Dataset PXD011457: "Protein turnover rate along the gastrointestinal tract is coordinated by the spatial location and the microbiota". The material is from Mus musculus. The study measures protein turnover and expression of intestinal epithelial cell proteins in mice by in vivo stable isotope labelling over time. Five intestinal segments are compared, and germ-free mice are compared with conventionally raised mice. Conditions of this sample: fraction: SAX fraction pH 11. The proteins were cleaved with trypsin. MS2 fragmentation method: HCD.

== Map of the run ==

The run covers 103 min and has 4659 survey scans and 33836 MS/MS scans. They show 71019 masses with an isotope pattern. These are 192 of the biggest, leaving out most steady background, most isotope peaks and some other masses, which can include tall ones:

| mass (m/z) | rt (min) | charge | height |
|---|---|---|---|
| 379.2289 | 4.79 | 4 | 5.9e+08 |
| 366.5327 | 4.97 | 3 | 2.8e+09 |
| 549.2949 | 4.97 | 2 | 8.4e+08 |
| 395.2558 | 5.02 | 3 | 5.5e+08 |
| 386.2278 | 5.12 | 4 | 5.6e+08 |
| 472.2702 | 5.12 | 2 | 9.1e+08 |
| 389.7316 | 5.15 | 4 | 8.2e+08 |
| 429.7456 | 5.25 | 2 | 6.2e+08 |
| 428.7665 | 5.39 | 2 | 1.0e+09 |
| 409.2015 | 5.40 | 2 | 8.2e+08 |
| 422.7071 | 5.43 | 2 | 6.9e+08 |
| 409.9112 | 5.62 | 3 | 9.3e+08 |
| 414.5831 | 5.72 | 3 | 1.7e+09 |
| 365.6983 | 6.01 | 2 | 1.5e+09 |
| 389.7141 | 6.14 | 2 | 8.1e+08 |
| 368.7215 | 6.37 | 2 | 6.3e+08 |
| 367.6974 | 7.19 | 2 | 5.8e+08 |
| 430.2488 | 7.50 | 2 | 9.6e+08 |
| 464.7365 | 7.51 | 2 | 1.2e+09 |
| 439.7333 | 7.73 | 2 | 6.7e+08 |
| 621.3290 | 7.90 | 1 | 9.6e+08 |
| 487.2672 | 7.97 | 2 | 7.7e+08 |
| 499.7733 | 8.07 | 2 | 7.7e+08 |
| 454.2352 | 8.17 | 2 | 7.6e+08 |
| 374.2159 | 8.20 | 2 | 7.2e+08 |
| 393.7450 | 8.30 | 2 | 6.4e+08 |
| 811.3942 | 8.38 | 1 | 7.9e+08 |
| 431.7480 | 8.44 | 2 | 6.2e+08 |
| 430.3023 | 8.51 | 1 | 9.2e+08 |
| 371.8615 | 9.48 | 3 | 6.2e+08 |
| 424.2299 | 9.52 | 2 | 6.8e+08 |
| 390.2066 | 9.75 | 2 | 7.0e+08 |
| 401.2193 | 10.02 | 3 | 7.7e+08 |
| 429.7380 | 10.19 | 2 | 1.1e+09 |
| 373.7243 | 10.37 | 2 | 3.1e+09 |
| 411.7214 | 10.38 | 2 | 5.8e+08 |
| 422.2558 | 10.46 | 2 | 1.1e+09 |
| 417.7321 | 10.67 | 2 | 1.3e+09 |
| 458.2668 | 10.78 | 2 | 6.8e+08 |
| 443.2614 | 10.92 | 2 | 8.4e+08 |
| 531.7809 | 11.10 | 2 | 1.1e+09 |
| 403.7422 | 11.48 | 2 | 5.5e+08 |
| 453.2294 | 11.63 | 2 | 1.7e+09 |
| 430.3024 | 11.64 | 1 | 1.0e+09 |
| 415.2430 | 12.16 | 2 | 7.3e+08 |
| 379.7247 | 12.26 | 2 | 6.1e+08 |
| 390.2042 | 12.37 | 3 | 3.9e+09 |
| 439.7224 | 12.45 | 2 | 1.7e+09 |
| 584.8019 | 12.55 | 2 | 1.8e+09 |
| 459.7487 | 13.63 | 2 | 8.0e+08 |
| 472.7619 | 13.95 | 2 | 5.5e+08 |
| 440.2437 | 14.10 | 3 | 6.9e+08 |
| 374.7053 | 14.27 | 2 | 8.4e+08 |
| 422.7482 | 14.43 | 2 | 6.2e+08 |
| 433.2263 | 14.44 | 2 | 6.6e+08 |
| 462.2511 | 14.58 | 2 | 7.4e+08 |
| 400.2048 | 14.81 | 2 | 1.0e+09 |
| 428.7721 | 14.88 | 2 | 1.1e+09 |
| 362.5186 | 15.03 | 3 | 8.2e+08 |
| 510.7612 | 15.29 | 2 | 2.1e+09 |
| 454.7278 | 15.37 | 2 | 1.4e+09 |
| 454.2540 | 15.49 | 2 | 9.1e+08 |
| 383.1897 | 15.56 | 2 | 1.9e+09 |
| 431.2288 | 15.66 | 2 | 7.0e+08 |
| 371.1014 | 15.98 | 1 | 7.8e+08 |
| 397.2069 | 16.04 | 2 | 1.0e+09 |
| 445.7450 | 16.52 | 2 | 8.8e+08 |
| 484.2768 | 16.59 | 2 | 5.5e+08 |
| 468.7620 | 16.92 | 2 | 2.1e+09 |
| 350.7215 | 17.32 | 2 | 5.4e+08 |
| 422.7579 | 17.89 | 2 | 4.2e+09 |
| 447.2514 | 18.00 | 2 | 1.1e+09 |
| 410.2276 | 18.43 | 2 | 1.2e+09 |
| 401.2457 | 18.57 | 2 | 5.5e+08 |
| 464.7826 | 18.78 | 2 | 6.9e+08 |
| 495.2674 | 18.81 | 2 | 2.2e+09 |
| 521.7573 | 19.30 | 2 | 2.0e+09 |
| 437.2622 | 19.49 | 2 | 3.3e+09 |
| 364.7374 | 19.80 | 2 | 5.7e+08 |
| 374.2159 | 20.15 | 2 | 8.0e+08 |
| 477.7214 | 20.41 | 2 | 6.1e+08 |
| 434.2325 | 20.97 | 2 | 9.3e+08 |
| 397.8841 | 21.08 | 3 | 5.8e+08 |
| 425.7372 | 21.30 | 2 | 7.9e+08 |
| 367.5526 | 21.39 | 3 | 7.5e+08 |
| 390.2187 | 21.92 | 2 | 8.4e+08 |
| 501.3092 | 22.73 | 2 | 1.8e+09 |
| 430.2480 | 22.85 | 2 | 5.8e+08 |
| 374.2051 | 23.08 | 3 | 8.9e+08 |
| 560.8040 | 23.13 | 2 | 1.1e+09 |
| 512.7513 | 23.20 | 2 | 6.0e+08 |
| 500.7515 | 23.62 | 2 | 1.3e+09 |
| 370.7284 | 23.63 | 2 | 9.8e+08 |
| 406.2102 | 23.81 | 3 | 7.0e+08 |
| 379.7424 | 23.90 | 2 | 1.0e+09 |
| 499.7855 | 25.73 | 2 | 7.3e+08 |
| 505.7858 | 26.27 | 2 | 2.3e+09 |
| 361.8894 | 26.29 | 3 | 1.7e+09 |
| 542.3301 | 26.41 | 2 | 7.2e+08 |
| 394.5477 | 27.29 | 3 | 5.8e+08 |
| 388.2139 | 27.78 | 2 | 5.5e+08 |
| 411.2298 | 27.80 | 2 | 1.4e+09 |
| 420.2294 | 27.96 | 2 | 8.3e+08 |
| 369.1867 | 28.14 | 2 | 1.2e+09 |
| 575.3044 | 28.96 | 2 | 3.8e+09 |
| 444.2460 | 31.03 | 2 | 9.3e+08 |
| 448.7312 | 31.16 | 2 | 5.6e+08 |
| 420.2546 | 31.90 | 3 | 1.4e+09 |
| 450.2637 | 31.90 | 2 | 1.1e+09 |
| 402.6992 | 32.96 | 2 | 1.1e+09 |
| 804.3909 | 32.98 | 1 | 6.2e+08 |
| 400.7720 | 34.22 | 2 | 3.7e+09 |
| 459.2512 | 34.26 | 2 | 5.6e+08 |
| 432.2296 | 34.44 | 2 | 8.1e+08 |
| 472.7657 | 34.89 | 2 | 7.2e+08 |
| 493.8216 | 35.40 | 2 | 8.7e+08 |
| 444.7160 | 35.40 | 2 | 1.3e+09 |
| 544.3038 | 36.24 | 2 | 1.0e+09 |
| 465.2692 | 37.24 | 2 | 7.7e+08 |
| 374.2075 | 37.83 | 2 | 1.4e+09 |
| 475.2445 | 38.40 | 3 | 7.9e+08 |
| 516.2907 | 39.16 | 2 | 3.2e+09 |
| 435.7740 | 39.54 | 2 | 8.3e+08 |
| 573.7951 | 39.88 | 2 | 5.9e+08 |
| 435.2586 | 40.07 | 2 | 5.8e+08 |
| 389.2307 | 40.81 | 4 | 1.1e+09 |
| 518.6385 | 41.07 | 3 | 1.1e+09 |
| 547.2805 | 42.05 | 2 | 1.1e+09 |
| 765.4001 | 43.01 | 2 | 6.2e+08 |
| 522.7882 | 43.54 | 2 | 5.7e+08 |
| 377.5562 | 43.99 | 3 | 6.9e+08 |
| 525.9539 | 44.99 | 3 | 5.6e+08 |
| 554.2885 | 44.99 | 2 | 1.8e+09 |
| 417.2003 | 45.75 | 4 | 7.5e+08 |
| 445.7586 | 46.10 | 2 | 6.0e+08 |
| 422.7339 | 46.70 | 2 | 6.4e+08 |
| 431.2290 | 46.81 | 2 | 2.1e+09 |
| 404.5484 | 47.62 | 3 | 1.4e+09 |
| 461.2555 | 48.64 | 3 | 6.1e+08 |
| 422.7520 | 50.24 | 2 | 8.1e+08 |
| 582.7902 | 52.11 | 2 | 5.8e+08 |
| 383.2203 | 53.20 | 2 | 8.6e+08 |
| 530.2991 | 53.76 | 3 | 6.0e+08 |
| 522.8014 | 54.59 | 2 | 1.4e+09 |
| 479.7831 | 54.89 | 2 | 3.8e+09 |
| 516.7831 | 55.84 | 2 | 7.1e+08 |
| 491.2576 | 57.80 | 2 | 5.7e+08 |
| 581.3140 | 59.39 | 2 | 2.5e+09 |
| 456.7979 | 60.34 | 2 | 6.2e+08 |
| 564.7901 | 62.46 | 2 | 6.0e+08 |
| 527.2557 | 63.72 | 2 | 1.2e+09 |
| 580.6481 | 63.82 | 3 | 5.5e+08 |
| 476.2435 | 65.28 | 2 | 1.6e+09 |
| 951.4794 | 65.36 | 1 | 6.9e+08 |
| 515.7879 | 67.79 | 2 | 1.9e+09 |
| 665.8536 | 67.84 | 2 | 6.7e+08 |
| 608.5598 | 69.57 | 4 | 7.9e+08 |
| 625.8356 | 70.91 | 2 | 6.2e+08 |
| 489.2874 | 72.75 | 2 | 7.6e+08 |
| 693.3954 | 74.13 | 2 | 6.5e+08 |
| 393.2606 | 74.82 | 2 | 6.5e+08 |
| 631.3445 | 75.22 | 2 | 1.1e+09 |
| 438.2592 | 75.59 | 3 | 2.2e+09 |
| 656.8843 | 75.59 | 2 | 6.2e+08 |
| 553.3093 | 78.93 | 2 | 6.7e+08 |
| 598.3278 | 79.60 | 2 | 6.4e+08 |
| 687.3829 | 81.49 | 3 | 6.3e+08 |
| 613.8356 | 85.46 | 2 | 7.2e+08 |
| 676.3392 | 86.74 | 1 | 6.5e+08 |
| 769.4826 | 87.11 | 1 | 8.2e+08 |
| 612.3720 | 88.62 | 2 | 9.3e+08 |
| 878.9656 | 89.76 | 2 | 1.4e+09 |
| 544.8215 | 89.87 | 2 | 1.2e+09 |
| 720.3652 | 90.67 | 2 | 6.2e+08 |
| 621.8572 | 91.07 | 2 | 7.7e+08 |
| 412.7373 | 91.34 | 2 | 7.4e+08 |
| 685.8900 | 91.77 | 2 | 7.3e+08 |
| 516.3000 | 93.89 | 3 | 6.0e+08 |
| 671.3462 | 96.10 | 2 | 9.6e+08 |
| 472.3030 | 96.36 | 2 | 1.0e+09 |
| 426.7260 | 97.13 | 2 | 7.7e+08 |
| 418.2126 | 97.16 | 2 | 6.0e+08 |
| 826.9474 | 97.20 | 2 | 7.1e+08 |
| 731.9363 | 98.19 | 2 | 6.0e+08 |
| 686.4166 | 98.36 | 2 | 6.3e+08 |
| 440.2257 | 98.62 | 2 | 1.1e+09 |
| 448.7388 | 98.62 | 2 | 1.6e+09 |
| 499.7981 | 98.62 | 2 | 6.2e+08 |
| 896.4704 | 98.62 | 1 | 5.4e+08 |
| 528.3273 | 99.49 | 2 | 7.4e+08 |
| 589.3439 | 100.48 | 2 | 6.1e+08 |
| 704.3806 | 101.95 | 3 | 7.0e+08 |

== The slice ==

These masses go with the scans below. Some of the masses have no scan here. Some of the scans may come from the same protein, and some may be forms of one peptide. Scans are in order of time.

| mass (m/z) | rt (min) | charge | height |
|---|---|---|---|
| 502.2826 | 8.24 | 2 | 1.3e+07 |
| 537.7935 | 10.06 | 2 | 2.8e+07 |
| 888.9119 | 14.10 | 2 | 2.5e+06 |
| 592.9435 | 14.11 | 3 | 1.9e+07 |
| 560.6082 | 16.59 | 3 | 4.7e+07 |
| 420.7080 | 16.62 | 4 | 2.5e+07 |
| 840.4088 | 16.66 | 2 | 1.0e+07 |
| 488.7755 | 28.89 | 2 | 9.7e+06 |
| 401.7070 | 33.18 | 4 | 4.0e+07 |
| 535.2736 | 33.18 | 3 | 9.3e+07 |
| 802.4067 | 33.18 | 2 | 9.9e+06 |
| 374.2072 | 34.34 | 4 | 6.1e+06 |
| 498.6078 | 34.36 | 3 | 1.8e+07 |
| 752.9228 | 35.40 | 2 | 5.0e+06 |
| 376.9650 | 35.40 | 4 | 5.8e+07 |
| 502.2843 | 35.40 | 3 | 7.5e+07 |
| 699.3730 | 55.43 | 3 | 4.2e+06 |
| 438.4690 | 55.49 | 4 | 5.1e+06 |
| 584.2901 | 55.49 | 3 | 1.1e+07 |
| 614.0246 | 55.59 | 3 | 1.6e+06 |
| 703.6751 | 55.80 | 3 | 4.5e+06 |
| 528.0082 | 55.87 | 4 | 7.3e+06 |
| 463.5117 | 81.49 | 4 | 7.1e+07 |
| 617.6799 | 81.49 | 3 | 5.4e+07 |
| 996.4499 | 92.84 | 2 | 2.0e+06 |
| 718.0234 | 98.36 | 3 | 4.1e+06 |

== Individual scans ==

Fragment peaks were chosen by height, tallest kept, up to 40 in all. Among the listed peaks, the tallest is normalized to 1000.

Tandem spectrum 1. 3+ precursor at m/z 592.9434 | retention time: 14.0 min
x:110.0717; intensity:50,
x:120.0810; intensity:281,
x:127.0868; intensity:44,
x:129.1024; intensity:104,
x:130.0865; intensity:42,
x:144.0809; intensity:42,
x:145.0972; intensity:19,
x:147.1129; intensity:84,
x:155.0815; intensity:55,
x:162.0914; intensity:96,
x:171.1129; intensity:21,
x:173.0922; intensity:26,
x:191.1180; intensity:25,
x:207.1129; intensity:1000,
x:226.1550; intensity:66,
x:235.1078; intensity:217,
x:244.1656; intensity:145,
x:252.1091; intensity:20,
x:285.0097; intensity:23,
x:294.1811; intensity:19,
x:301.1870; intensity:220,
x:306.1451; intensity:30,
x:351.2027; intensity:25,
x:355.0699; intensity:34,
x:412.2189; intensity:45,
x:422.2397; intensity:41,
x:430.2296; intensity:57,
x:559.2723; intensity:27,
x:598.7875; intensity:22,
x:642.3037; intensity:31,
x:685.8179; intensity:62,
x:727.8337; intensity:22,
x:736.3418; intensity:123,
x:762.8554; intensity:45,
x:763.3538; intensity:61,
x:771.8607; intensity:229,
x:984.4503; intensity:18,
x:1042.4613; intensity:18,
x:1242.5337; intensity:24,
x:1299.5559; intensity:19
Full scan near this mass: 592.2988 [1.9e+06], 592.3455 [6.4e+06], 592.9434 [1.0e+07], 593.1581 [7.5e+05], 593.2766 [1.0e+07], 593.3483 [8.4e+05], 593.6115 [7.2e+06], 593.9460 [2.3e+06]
Fragment annotation: y1+ (147.1129), y2+ (244.1656), y3+ (301.1870), y4+ (430.2296), y5+ (559.2723), y10++ (598.7875), y11++ (642.3037), y12++ (685.8179), y13++ (736.3418), y14++ (771.8607), b2+ (235.1078), b3+ (306.1451), y1-H2O+ (129.1024), y1-NH3+ (130.0865), y2-H2O+ (226.1550), y4-H2O+ (412.2189), y13-NH3++ (727.8337), y14-H2O++ (762.8554), y14-NH3++ (763.3538), a2+ (207.1129), GP-CO internal (127.0868), AT-CO internal (145.0972), GP internal (155.0815), AT internal (173.0922), H immonium (110.0717), F immonium (120.0810)
Best match: SFATSSHRNTEEEGPK (prob. 0.99)

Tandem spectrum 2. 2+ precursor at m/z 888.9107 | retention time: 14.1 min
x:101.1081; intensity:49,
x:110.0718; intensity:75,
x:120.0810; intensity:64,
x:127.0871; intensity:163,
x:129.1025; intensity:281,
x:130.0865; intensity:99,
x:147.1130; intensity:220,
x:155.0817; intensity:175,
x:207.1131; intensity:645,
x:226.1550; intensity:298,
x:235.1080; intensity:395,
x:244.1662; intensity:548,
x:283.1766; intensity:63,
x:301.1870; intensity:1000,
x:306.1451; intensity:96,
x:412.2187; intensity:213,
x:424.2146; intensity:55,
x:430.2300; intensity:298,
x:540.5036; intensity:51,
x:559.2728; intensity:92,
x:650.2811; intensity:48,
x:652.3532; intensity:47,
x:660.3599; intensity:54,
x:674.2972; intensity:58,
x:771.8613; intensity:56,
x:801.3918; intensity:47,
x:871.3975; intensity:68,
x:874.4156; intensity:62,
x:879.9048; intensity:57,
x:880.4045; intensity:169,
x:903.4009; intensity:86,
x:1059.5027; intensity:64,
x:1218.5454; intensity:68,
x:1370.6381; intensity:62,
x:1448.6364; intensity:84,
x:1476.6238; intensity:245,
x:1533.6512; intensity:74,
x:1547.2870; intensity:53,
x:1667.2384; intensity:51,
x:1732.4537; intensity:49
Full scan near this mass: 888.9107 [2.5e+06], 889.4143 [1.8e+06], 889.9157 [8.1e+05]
Same neutral mass as scan 1, at another charge and at about the same time. Recurring here: that scan's b2+, b3+, y1+, y2+, y3+, y4+, y5+ and y14++.
Fragment annotation: y1+ (147.1130), y2+ (244.1662), y3+ (301.1870), y4+ (430.2300), y5+ (559.2728), y8+ (903.4009), y9+ (1059.5027), y12+ (1370.6381), y14++ (771.8613), b2+ (235.1080), b3+ (306.1451), b8+ (874.4156), b11+ (1218.5454), b12++ (674.2972), b13+ (1476.6238), b14+ (1533.6512), y1-H2O+ (129.1025), y1-NH3+ (130.0865), y2-H2O+ (226.1550), y3-H2O+ (283.1766), y4-H2O+ (412.2187), a2+ (207.1131), a13+ (1448.6364), parent-H2O++ (879.9048), parent-NH3++ (880.4045), GP-CO internal (127.0871), GP internal (155.0817), K immonium (101.1081), H immonium (110.0718), F immonium (120.0810)
Best match: SFATSSHRNTEEEGPK (prob. 0.99)

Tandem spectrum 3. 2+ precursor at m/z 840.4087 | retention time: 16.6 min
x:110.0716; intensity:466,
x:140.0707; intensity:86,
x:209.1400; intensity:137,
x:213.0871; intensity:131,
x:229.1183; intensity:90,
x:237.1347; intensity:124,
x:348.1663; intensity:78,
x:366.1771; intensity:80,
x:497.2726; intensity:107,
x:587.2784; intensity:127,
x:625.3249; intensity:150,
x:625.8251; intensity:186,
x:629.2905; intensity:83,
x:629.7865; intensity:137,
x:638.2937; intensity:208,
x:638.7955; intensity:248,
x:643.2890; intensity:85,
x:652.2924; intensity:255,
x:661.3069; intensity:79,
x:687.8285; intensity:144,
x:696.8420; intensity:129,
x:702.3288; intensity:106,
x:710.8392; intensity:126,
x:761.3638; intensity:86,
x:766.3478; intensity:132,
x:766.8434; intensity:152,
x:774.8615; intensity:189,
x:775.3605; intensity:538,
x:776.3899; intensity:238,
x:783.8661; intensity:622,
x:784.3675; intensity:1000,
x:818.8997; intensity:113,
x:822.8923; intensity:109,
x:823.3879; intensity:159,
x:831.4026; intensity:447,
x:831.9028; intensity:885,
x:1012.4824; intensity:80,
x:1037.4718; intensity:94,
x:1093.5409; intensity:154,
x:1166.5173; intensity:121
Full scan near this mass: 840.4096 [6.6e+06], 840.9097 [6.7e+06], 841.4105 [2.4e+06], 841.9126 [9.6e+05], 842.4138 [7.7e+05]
Fragment annotation: y4+ (497.2726), y9+ (1093.5409), y10++ (625.3249), b5+ (587.2784), b13++ (774.8615), b2-H2O+ (213.0871), b9-NH3+ (1037.4718), b10-NH3+ (1166.5173), b11-NH3++ (652.2924), b13-NH3++ (766.3478), parent-H2O++ (831.4026), parent-NH3++ (831.9028), EHV-H2O internal (348.1663), EHV internal (366.1771), H immonium (110.0716), y10++ isotope (625.8251), b13-NH3++ isotope (766.8434)
Best match: ETAERSSHREHVEL (prob. 0.90)

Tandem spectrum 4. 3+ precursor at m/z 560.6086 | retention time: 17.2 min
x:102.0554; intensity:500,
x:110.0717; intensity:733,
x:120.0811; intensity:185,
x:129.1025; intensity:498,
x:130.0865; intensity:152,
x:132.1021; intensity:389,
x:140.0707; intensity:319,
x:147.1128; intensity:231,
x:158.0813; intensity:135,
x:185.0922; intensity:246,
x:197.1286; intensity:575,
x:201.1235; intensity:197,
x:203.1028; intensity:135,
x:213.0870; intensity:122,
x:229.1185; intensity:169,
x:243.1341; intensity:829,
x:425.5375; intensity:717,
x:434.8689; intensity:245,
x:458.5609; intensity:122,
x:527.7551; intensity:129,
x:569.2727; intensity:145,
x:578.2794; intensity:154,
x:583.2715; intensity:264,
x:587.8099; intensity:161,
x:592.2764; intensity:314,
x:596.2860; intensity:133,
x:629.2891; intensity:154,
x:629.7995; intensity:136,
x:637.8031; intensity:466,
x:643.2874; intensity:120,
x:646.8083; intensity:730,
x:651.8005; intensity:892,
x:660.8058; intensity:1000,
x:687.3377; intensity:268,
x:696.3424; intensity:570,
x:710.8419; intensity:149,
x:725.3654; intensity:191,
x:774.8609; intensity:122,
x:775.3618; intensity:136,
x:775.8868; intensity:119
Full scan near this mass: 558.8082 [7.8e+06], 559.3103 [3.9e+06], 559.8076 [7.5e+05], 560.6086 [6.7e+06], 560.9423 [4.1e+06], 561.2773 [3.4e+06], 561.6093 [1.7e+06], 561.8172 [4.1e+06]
Fragment annotation: y1+ (132.1021), y12++ (725.3654), y13++ (775.8868), b9++ (527.7551), b10++ (592.2764), b11++ (660.8058), b13++ (774.8609), y2-H2O+ (243.1341), b2-H2O+ (213.0870), b5-H2O+ (569.2727), b10-H2O++ (583.2715), b11-H2O++ (651.8005), a1+ (102.0554), a2+ (203.1028), VE-CO internal (201.1235), VE internal (229.1185), H immonium (110.0717), b13++ isotope (775.3618)
Best match: ETAERSSHREHVEL (prob. 0.90)

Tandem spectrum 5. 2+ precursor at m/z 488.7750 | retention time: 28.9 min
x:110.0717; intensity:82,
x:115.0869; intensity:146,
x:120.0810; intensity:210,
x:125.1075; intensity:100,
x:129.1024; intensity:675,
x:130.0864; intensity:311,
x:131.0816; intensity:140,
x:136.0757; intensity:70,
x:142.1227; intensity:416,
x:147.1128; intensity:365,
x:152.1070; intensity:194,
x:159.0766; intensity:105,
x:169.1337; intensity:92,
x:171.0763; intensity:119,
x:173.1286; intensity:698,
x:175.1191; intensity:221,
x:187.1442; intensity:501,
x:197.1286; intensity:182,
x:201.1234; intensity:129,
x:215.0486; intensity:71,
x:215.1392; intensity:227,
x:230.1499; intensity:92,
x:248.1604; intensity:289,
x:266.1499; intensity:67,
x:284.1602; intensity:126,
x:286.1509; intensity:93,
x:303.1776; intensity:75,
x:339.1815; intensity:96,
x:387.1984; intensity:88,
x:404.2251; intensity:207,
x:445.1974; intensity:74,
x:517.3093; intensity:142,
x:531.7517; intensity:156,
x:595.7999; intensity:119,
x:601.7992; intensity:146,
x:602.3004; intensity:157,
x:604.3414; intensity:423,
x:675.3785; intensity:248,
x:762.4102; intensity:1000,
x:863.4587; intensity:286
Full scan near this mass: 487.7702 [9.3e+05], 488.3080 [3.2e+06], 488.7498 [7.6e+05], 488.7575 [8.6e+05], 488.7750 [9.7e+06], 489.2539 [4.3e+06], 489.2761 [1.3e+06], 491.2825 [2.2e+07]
Fragment annotation: y1+ (175.1191), y2+ (303.1776), y3+ (404.2251), y4+ (517.3093), y5+ (604.3414), y6+ (675.3785), y7+ (762.4102), y8+ (863.4587), b2+ (215.1392), y2-NH3+ (286.1509), y3-NH3+ (387.1984), b2-H2O+ (197.1286), b3-H2O+ (284.1602), a2+ (187.1442), SA-CO internal (131.0816), SA internal (159.0766), SL-CO internal (173.1286), SL internal (201.1234)
Best match: LTSASLTQR (prob. 0.99)

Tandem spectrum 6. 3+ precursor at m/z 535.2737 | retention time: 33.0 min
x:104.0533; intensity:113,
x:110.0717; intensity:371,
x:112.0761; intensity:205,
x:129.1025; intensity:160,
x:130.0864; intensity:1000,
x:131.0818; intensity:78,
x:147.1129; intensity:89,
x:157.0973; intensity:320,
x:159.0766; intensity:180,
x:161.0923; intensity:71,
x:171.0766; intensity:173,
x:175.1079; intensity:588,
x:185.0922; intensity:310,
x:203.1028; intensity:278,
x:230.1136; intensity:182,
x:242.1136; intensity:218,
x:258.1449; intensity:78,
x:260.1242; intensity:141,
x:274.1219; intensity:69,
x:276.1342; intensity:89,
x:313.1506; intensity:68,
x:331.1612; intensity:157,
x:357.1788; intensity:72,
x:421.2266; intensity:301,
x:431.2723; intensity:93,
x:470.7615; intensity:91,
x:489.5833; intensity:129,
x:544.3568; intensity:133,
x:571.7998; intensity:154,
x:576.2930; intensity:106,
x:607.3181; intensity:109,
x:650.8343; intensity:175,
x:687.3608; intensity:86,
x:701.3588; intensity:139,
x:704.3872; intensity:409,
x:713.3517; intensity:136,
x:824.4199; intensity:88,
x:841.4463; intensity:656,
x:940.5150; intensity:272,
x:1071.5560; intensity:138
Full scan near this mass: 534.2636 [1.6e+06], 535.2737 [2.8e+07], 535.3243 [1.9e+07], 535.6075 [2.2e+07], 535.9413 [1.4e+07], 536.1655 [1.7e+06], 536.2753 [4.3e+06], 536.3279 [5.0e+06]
Fragment annotation: y1+ (147.1129), y3+ (431.2723), y4+ (544.3568), y5+ (704.3872), y6+ (841.4463), y6++ (421.2266), y7+ (940.5150), y7++ (470.7615), y8+ (1071.5560), y9++ (571.7998), y10++ (607.3181), y11++ (650.8343), y12++ (701.3588), b2+ (203.1028), y1-H2O+ (129.1025), y1-NH3+ (130.0864), y2-NH3+ (258.1449), y5-NH3+ (687.3608), y6-NH3+ (824.4199), b2-H2O+ (185.0922), a2+ (175.1079), SA-CO internal (131.0818), SA internal (159.0766), SAA internal (230.1136), TSA-H2O internal (242.1136), TSA internal (260.1242), C[+57.0215]L internal (274.1219), TSAA internal (331.1612), M immonium (104.0533), H immonium (110.0717)
Best match: TTTSAAMVHC[+57.0215]LRQK (prob. 0.99)

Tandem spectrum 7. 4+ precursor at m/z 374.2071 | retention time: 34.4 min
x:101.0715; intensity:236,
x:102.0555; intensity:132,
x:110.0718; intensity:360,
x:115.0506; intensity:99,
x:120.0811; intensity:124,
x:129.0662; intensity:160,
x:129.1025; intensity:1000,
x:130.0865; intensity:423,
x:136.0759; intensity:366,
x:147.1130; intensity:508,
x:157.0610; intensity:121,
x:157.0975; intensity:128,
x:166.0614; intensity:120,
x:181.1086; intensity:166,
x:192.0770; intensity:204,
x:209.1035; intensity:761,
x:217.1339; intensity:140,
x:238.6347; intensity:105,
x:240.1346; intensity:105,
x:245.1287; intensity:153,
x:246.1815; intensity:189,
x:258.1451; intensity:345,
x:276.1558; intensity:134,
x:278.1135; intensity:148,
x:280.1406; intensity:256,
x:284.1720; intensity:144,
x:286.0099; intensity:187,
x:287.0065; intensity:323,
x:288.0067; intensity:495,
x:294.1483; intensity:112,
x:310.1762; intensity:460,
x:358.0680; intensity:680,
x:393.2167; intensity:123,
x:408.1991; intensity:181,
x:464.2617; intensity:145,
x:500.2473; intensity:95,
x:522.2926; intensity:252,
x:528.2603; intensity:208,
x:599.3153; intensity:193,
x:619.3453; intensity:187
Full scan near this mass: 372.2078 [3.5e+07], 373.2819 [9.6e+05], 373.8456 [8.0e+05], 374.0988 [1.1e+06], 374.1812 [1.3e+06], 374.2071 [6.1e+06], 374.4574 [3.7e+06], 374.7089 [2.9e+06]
Fragment annotation: y1+ (147.1130), y2+ (276.1558), b2+ (209.1035), b3+ (280.1406), b4+ (408.1991), y1-H2O+ (129.1025), y1-NH3+ (130.0865), y2-H2O+ (258.1451), a2+ (181.1086), REVD internal (500.2473), Q immonium (101.0715), E immonium (102.0555), H immonium (110.0718)
Best match: AHAQLVREVDVEK (prob. 0.90)

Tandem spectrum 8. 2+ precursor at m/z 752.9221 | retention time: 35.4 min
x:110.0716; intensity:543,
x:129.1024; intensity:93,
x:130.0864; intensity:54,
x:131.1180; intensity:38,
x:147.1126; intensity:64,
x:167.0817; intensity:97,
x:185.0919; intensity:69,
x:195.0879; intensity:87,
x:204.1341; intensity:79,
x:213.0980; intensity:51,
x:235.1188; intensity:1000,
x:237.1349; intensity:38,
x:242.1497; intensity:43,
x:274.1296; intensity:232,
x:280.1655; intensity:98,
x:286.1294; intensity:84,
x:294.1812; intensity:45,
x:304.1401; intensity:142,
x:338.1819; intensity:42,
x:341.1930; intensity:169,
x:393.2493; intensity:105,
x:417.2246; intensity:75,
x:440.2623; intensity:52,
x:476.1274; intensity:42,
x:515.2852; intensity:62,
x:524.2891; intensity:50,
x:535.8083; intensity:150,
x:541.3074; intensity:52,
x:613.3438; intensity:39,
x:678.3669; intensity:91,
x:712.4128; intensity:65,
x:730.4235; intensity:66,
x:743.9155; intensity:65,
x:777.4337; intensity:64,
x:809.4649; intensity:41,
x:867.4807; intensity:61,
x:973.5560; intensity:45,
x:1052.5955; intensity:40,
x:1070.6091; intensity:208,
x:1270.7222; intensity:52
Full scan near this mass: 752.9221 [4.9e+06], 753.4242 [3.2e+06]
Fragment annotation: y1+ (147.1126), y2+ (204.1341), y3+ (341.1930), y4+ (440.2623), y5+ (541.3074), y6+ (678.3669), y7+ (777.4337), y9+ (973.5560), y10+ (1070.6091), y10++ (535.8083), y12+ (1270.7222), b2+ (235.1188), y1-H2O+ (129.1024), y1-NH3+ (130.0864), y10-H2O+ (1052.5955), b3-H2O+ (304.1401), b4-H2O+ (417.2246), b8-H2O+ (809.4649), parent-H2O++ (743.9155), PS-H2O internal (167.0817), PS internal (185.0919), HG internal (195.0879), VH internal (237.1349), PPV internal (294.1812), VHT internal (338.1819), PPVV internal (393.2493), H immonium (110.0716)
Best match: HPSLPPVVHTVHGK (prob. 0.99)

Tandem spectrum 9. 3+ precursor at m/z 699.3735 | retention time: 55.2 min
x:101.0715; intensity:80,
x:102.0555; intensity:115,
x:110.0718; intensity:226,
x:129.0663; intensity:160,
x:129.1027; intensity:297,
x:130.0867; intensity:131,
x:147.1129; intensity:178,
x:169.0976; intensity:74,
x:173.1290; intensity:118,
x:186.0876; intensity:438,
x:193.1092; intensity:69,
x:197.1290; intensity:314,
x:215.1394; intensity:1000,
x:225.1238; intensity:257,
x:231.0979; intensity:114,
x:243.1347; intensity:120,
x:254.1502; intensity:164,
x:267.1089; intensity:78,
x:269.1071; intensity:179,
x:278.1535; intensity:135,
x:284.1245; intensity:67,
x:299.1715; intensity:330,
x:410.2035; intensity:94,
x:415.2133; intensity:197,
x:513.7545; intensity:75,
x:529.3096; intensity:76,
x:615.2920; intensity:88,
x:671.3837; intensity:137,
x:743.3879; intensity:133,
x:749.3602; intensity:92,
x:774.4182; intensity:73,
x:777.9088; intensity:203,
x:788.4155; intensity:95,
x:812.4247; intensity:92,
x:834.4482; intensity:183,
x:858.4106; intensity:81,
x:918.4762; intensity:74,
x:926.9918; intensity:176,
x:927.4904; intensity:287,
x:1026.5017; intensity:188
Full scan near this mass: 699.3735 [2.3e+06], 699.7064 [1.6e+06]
Fragment annotation: y1+ (147.1129), y2+ (278.1535), y3+ (415.2133), y5+ (615.2920), y6+ (743.3879), y7+ (858.4106), y9+ (1026.5017), y9++ (513.7545), y14++ (777.9088), y15++ (834.4482), y17++ (926.9918), b2+ (243.1347), y1-H2O+ (129.1027), y1-NH3+ (130.0867), y17-NH3++ (918.4762), b2-H2O+ (225.1238), b4-H2O+ (410.2035), a1+ (102.0555), a2+ (215.1394), PA internal (169.0976), GQ internal (186.0876), EH internal (267.1089), HM internal (269.1071), PAD internal (284.1245), LGQ internal (299.1715), Q immonium (101.0715), H immonium (110.0718), y17++ isotope (927.4904)
Best match: ELGQIGTRLTPADKAEHMK at M+1 (prob. 0.99)

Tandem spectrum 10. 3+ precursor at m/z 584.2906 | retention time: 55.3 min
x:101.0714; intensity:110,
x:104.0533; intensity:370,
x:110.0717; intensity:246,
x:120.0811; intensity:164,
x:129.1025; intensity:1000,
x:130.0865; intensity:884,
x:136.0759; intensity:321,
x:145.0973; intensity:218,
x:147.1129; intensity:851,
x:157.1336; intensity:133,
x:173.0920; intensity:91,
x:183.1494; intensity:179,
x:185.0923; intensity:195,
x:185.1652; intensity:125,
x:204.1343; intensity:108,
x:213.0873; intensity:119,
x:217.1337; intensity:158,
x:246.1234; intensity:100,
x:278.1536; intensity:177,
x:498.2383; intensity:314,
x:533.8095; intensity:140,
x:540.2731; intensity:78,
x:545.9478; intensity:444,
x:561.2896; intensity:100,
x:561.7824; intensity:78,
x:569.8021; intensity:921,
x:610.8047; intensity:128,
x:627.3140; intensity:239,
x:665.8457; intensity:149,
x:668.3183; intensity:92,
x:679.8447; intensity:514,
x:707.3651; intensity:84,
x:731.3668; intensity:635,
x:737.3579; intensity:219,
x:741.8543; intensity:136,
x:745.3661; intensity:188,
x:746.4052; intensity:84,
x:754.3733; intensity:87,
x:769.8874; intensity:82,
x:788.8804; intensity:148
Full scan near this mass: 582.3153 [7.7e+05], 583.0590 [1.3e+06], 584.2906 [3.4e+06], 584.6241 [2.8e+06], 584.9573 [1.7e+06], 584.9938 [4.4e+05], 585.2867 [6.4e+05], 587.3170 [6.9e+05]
Fragment annotation: y1+ (147.1129), y2+ (278.1536), y4+ (498.2383), y14++ (769.8874), y15+++ (545.9478), b2+ (213.0873), b11++ (569.8021), b12++ (627.3140), b14++ (737.3579), y1-H2O+ (129.1025), y1-NH3+ (130.0865), b11-NH3++ (561.2896), a2+ (185.0923), M immonium (104.0533), Y immonium (136.0759)
Best match: DPLEGRVGRASDYGMK (prob. 0.90)

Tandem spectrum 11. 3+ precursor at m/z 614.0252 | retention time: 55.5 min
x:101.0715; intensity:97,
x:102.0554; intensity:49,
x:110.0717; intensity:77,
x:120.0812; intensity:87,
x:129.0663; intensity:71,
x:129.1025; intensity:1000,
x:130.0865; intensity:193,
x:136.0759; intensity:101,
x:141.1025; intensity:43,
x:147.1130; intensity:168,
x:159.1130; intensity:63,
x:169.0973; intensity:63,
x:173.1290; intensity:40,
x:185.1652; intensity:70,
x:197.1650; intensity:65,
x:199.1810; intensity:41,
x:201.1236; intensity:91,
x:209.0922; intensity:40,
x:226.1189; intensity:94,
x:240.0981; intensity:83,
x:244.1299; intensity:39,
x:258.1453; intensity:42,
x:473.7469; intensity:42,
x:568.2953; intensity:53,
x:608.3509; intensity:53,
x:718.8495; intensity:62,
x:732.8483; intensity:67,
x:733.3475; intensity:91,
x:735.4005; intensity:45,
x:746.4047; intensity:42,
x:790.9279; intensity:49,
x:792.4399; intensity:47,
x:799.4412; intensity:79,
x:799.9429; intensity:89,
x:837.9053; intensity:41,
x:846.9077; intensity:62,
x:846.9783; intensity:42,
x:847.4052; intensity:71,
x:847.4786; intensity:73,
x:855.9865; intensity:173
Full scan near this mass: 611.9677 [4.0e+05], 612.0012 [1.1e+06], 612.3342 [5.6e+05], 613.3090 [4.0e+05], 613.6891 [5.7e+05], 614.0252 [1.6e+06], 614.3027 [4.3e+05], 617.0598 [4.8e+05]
Fragment annotation: no ion series assigned
Best match: not identified

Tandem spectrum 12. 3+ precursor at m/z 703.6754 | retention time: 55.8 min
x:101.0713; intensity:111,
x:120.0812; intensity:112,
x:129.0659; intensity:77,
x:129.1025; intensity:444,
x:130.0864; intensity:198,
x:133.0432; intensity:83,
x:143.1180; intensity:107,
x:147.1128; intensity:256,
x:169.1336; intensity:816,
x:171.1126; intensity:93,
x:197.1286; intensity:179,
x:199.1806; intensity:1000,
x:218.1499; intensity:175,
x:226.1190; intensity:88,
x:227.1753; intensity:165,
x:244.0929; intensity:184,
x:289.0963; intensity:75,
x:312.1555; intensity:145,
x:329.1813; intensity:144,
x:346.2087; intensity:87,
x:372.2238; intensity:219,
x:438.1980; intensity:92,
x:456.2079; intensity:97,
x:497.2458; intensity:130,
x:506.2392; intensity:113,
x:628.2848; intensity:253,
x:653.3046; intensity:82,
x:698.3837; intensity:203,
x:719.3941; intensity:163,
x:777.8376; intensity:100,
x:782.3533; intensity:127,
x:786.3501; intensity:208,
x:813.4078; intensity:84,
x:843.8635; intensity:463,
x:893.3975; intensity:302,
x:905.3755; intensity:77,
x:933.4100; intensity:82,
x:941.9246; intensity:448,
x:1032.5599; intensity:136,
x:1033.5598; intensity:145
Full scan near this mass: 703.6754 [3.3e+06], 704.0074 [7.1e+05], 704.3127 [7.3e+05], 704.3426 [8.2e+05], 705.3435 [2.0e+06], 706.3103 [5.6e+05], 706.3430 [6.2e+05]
Fragment annotation: y1+ (147.1128), y2+ (218.1499), y3+ (346.2087), y4+ (506.2392), y5+ (653.3046), y6+ (782.3533), y12++ (786.3501), y13++ (843.8635), y14++ (893.3975), y15++ (941.9246), y15+++ (628.2848), b2+ (227.1753), y1-H2O+ (129.1025), y1-NH3+ (130.0864), y3-NH3+ (329.1813), y12-NH3++ (777.8376), y15-NH3++ (933.4100), a2+ (199.1806), PV-CO internal (169.1336), PV internal (197.1286), C[+57.0215]Q internal (289.0963), PVD internal (312.1555), Q immonium (101.0713), F immonium (120.0812), C(cam) immonium (133.0432)
Best match: LLPVDC[+57.0215]ERKTDEFC[+57.0215]QAK (prob. 0.99)

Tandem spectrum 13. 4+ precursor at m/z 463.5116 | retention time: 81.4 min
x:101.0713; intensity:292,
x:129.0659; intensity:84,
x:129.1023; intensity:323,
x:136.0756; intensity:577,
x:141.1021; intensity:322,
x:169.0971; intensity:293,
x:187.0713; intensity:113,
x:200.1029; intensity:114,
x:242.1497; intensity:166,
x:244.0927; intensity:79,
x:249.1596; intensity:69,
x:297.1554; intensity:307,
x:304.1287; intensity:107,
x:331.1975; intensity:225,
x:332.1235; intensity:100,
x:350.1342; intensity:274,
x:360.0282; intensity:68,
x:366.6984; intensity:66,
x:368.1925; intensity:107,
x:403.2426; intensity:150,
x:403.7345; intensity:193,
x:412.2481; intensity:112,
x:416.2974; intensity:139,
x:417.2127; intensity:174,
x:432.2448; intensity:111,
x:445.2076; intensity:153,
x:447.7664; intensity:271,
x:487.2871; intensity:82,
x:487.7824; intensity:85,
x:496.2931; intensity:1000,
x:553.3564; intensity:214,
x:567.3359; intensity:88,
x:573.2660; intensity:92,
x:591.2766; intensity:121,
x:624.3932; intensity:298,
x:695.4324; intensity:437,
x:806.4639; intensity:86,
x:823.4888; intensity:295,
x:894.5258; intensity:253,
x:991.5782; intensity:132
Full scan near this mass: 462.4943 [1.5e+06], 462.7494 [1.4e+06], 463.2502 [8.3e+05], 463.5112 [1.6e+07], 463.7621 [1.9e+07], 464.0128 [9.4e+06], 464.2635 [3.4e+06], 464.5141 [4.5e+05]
Fragment annotation: y3+ (416.2974), y4+ (553.3564), y5+ (624.3932), y6+ (695.4324), y7+ (823.4888), y7++ (412.2481), y8+ (894.5258), y8++ (447.7664), y9+ (991.5782), y9++ (496.2931), y9+++ (331.1975), b2+ (187.0713), b3+ (350.1342), b5+ (591.2766), y1-H2O+ (129.1023), y7-NH3+ (806.4639), y7-NH3++ (403.7345), y9-NH3++ (487.7824), b3-H2O+ (332.1235), b4-H2O+ (445.2076), b5-H2O+ (573.2660), PA-CO internal (141.1021), PA internal (169.0971), AQ internal (200.1029), LQ internal (242.1497), PAQ internal (297.1554), PAQA internal (368.1925), Q immonium (101.0713), Y immonium (136.0756)
Best match: EGYLQIGVPAQAAHRLK (prob. 0.99)

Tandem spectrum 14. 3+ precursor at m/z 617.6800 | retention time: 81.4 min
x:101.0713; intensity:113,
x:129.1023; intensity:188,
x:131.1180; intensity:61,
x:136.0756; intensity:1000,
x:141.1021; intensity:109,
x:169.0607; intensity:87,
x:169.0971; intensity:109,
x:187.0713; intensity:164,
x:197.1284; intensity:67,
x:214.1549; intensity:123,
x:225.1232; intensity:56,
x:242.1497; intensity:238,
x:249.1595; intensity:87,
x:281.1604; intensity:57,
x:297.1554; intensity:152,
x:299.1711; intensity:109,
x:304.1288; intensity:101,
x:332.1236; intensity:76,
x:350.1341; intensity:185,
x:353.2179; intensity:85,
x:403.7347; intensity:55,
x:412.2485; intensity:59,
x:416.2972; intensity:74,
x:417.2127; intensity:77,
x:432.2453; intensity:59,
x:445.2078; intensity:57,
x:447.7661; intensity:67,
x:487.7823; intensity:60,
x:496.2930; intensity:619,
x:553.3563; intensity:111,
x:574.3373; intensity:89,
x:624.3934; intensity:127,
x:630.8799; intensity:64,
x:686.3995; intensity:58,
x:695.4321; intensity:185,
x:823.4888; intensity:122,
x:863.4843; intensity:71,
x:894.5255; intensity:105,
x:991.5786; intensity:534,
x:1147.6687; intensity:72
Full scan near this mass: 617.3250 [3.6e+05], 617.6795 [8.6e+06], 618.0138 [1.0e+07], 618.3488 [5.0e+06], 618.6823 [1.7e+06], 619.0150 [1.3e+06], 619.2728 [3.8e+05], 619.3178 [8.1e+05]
The same neutral mass as scan 13, at another charge and at about the same time. The peaks in common include that scan's y5+, y6+, y7+, y7++, y8+, y8++, y9+ and y9++.
Fragment annotation: y3+ (416.2972), y4+ (553.3563), y5+ (624.3934), y6+ (695.4321), y7+ (823.4888), y7++ (412.2485), y8+ (894.5255), y8++ (447.7661), y9+ (991.5786), y9++ (496.2930), y11+ (1147.6687), y11++ (574.3373), y12++ (630.8799), b2+ (187.0713), b3+ (350.1341), y1-H2O+ (129.1023), y7-NH3++ (403.7347), y9-NH3++ (487.7823), y13-NH3++ (686.3995), b2-H2O+ (169.0607), b3-H2O+ (332.1236), b4-H2O+ (445.2078), PA-CO internal (141.1021), PA internal (169.0971), VP internal (197.1284), LQ-CO internal (214.1549), LQ internal (242.1497), PAQ internal (297.1554), QIG internal (299.1711), Q immonium (101.0713), Y immonium (136.0756)
Best match: EGYLQIGVPAQAAHRLK (prob. 0.99)

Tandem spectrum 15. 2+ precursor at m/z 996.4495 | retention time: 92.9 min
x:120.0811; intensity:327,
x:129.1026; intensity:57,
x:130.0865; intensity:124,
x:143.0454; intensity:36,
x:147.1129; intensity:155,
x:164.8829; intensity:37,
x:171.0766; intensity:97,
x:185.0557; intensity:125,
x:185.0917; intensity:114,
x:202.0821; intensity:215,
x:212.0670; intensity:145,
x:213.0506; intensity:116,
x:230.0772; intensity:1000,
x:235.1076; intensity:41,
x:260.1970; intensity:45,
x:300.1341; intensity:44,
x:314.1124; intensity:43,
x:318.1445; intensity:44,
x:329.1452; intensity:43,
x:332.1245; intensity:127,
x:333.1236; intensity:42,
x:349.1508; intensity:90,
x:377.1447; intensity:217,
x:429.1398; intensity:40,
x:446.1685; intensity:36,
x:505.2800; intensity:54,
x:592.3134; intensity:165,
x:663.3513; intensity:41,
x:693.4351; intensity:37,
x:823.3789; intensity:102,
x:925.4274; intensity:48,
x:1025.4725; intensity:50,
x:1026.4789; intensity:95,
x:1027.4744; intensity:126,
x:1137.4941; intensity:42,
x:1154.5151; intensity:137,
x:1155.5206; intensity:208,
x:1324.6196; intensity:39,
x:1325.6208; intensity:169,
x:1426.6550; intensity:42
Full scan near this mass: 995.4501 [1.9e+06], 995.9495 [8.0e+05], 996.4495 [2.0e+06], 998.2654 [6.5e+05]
Fragment annotation: y1+ (147.1129), y2+ (260.1970), y4+ (505.2800), y5+ (592.3134), y6+ (663.3513), y7+ (823.3789), y9+ (1025.4725), y10+ (1154.5151), y12+ (1324.6196), b2+ (230.0772), b3+ (377.1447), y1-H2O+ (129.1026), y1-NH3+ (130.0865), y10-NH3+ (1137.4941), b2-H2O+ (212.0670), b2-NH3+ (213.0506), b4-H2O+ (446.1685), a2+ (202.0821), a3+ (349.1508), FS internal (235.1076), TC[+57.0215]A internal (333.1236), F immonium (120.0811), y9+ isotope (1026.4789), y9+ 2nd isotope (1027.4744), y10+ isotope (1155.5206), y12+ isotope (1325.6208)
Best match: DNFSTTGIETTC[+57.0215]ASNMLK at M+2 (prob. 0.99)

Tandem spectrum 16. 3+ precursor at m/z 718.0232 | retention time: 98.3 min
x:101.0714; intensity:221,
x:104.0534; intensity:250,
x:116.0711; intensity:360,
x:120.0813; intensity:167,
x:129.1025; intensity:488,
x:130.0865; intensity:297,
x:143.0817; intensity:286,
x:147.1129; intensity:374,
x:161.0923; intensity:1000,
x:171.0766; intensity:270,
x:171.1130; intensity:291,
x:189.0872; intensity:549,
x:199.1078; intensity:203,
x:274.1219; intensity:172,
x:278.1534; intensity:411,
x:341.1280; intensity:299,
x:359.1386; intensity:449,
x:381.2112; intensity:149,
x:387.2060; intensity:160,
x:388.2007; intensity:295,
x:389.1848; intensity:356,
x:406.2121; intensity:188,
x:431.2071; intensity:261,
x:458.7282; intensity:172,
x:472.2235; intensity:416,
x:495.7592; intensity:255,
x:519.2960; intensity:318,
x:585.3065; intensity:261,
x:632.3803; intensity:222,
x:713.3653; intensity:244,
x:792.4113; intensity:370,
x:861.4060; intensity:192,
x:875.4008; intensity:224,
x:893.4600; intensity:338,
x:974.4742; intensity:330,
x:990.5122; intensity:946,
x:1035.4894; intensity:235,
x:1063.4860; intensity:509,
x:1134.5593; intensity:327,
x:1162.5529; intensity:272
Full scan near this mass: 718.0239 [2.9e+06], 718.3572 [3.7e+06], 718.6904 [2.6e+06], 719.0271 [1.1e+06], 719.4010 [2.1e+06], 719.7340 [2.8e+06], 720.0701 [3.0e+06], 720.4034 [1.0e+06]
Fragment annotation: y1+ (147.1129), y2+ (278.1534), y3+ (406.2121), y4+ (519.2960), y5+ (632.3803), y6+ (792.4113), y7+ (893.4600), y8+ (990.5122), y8++ (495.7592), b2+ (189.0872), b8+ (861.4060), b8++ (431.2071), b10+ (1063.4860), b11+ (1162.5529), y1-H2O+ (129.1025), y1-NH3+ (130.0865), y3-H2O+ (388.2007), y3-NH3+ (389.1848), b2-H2O+ (171.0766), a2+ (161.0923), a10+ (1035.4894), a11+ (1134.5593), AV internal (171.1130), PT internal (199.1078), C[+57.0215]L internal (274.1219), PTC[+57.0215]-H2O internal (341.1280), PTC[+57.0215] internal (359.1386), C[+57.0215]LL internal (387.2060), PTC[+57.0215]L internal (472.2235), PTC[+57.0215]LL internal (585.3065), PTC[+57.0215]LLQ internal (713.3653), Q immonium (101.0714), M immonium (104.0534)
Best match: TSSDNISRMAVPTC[+57.0215]LLQMK (prob. 0.99)

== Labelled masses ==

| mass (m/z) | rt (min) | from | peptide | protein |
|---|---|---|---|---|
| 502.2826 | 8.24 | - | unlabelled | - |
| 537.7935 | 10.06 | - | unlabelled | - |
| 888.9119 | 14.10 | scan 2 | SFATSSHRNTEEEGPK | Bclaf1 |
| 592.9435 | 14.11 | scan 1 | SFATSSHRNTEEEGPK | Bclaf1 |
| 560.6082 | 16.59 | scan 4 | ETAERSSHREHVEL | Ces1 |
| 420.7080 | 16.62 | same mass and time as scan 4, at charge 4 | ETAERSSHREHVEL | Ces1 |
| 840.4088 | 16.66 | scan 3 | ETAERSSHREHVEL | Ces1 |
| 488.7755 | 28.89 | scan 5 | LTSASLTQR | Qrsl1 |
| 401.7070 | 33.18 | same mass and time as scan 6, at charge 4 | TTTSAAMVHC[+57.0215]LRQK | Ces1 |
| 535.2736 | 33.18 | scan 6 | TTTSAAMVHC[+57.0215]LRQK | Ces1 |
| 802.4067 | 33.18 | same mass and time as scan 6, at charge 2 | TTTSAAMVHC[+57.0215]LRQK | Ces1 |
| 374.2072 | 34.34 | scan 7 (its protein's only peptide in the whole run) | AHAQLVREVDVEK | Gnaq (rests on one peptide) |
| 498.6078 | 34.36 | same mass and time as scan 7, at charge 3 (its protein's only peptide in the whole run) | AHAQLVREVDVEK | Gnaq (rests on one peptide) |
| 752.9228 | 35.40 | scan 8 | HPSLPPVVHTVHGK | Ces1 |
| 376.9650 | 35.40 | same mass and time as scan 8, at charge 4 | HPSLPPVVHTVHGK | Ces1 |
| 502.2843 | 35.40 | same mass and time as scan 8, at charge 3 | HPSLPPVVHTVHGK | Ces1 |
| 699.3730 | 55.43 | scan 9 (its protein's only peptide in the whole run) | ELGQIGTRLTPADKAEHMK at M+1 | Aup1 (rests on one peptide) |
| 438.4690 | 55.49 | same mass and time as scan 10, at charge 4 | DPLEGRVGRASDYGMK | Mlec |
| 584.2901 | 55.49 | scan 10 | DPLEGRVGRASDYGMK | Mlec |
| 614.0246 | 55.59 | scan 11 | unlabelled | - |
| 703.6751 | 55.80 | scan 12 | LLPVDC[+57.0215]ERKTDEFC[+57.0215]QAK | Lemd2 |
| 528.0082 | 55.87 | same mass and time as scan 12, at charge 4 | LLPVDC[+57.0215]ERKTDEFC[+57.0215]QAK | Lemd2 |
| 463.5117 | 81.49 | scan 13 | EGYLQIGVPAQAAHRLK | Ces1 |
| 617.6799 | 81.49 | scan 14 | EGYLQIGVPAQAAHRLK | Ces1 |
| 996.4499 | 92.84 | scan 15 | DNFSTTGIETTC[+57.0215]ASNMLK at M+2 | Qrsl1 |
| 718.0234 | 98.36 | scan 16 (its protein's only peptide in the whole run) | TSSDNISRMAVPTC[+57.0215]LLQMK | Commd9 (rests on one peptide) |

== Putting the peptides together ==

- Scans 3, 4, 6, 8, 13 and 14: 4 peptides of Liver carboxylesterase 1 (Ces1, Q8VCC2). These scans cover residues 19-32, 275-288, 522-538 and 552-565 of its 565 residues.
- Scans 5 and 15: 2 peptides of Glutamyl-tRNA(Gln) amidotransferase subunit A, mitochondrial (Qrsl1, Q9CZN8). These scans cover residues 77-94 and 517-525 of its 525 residues.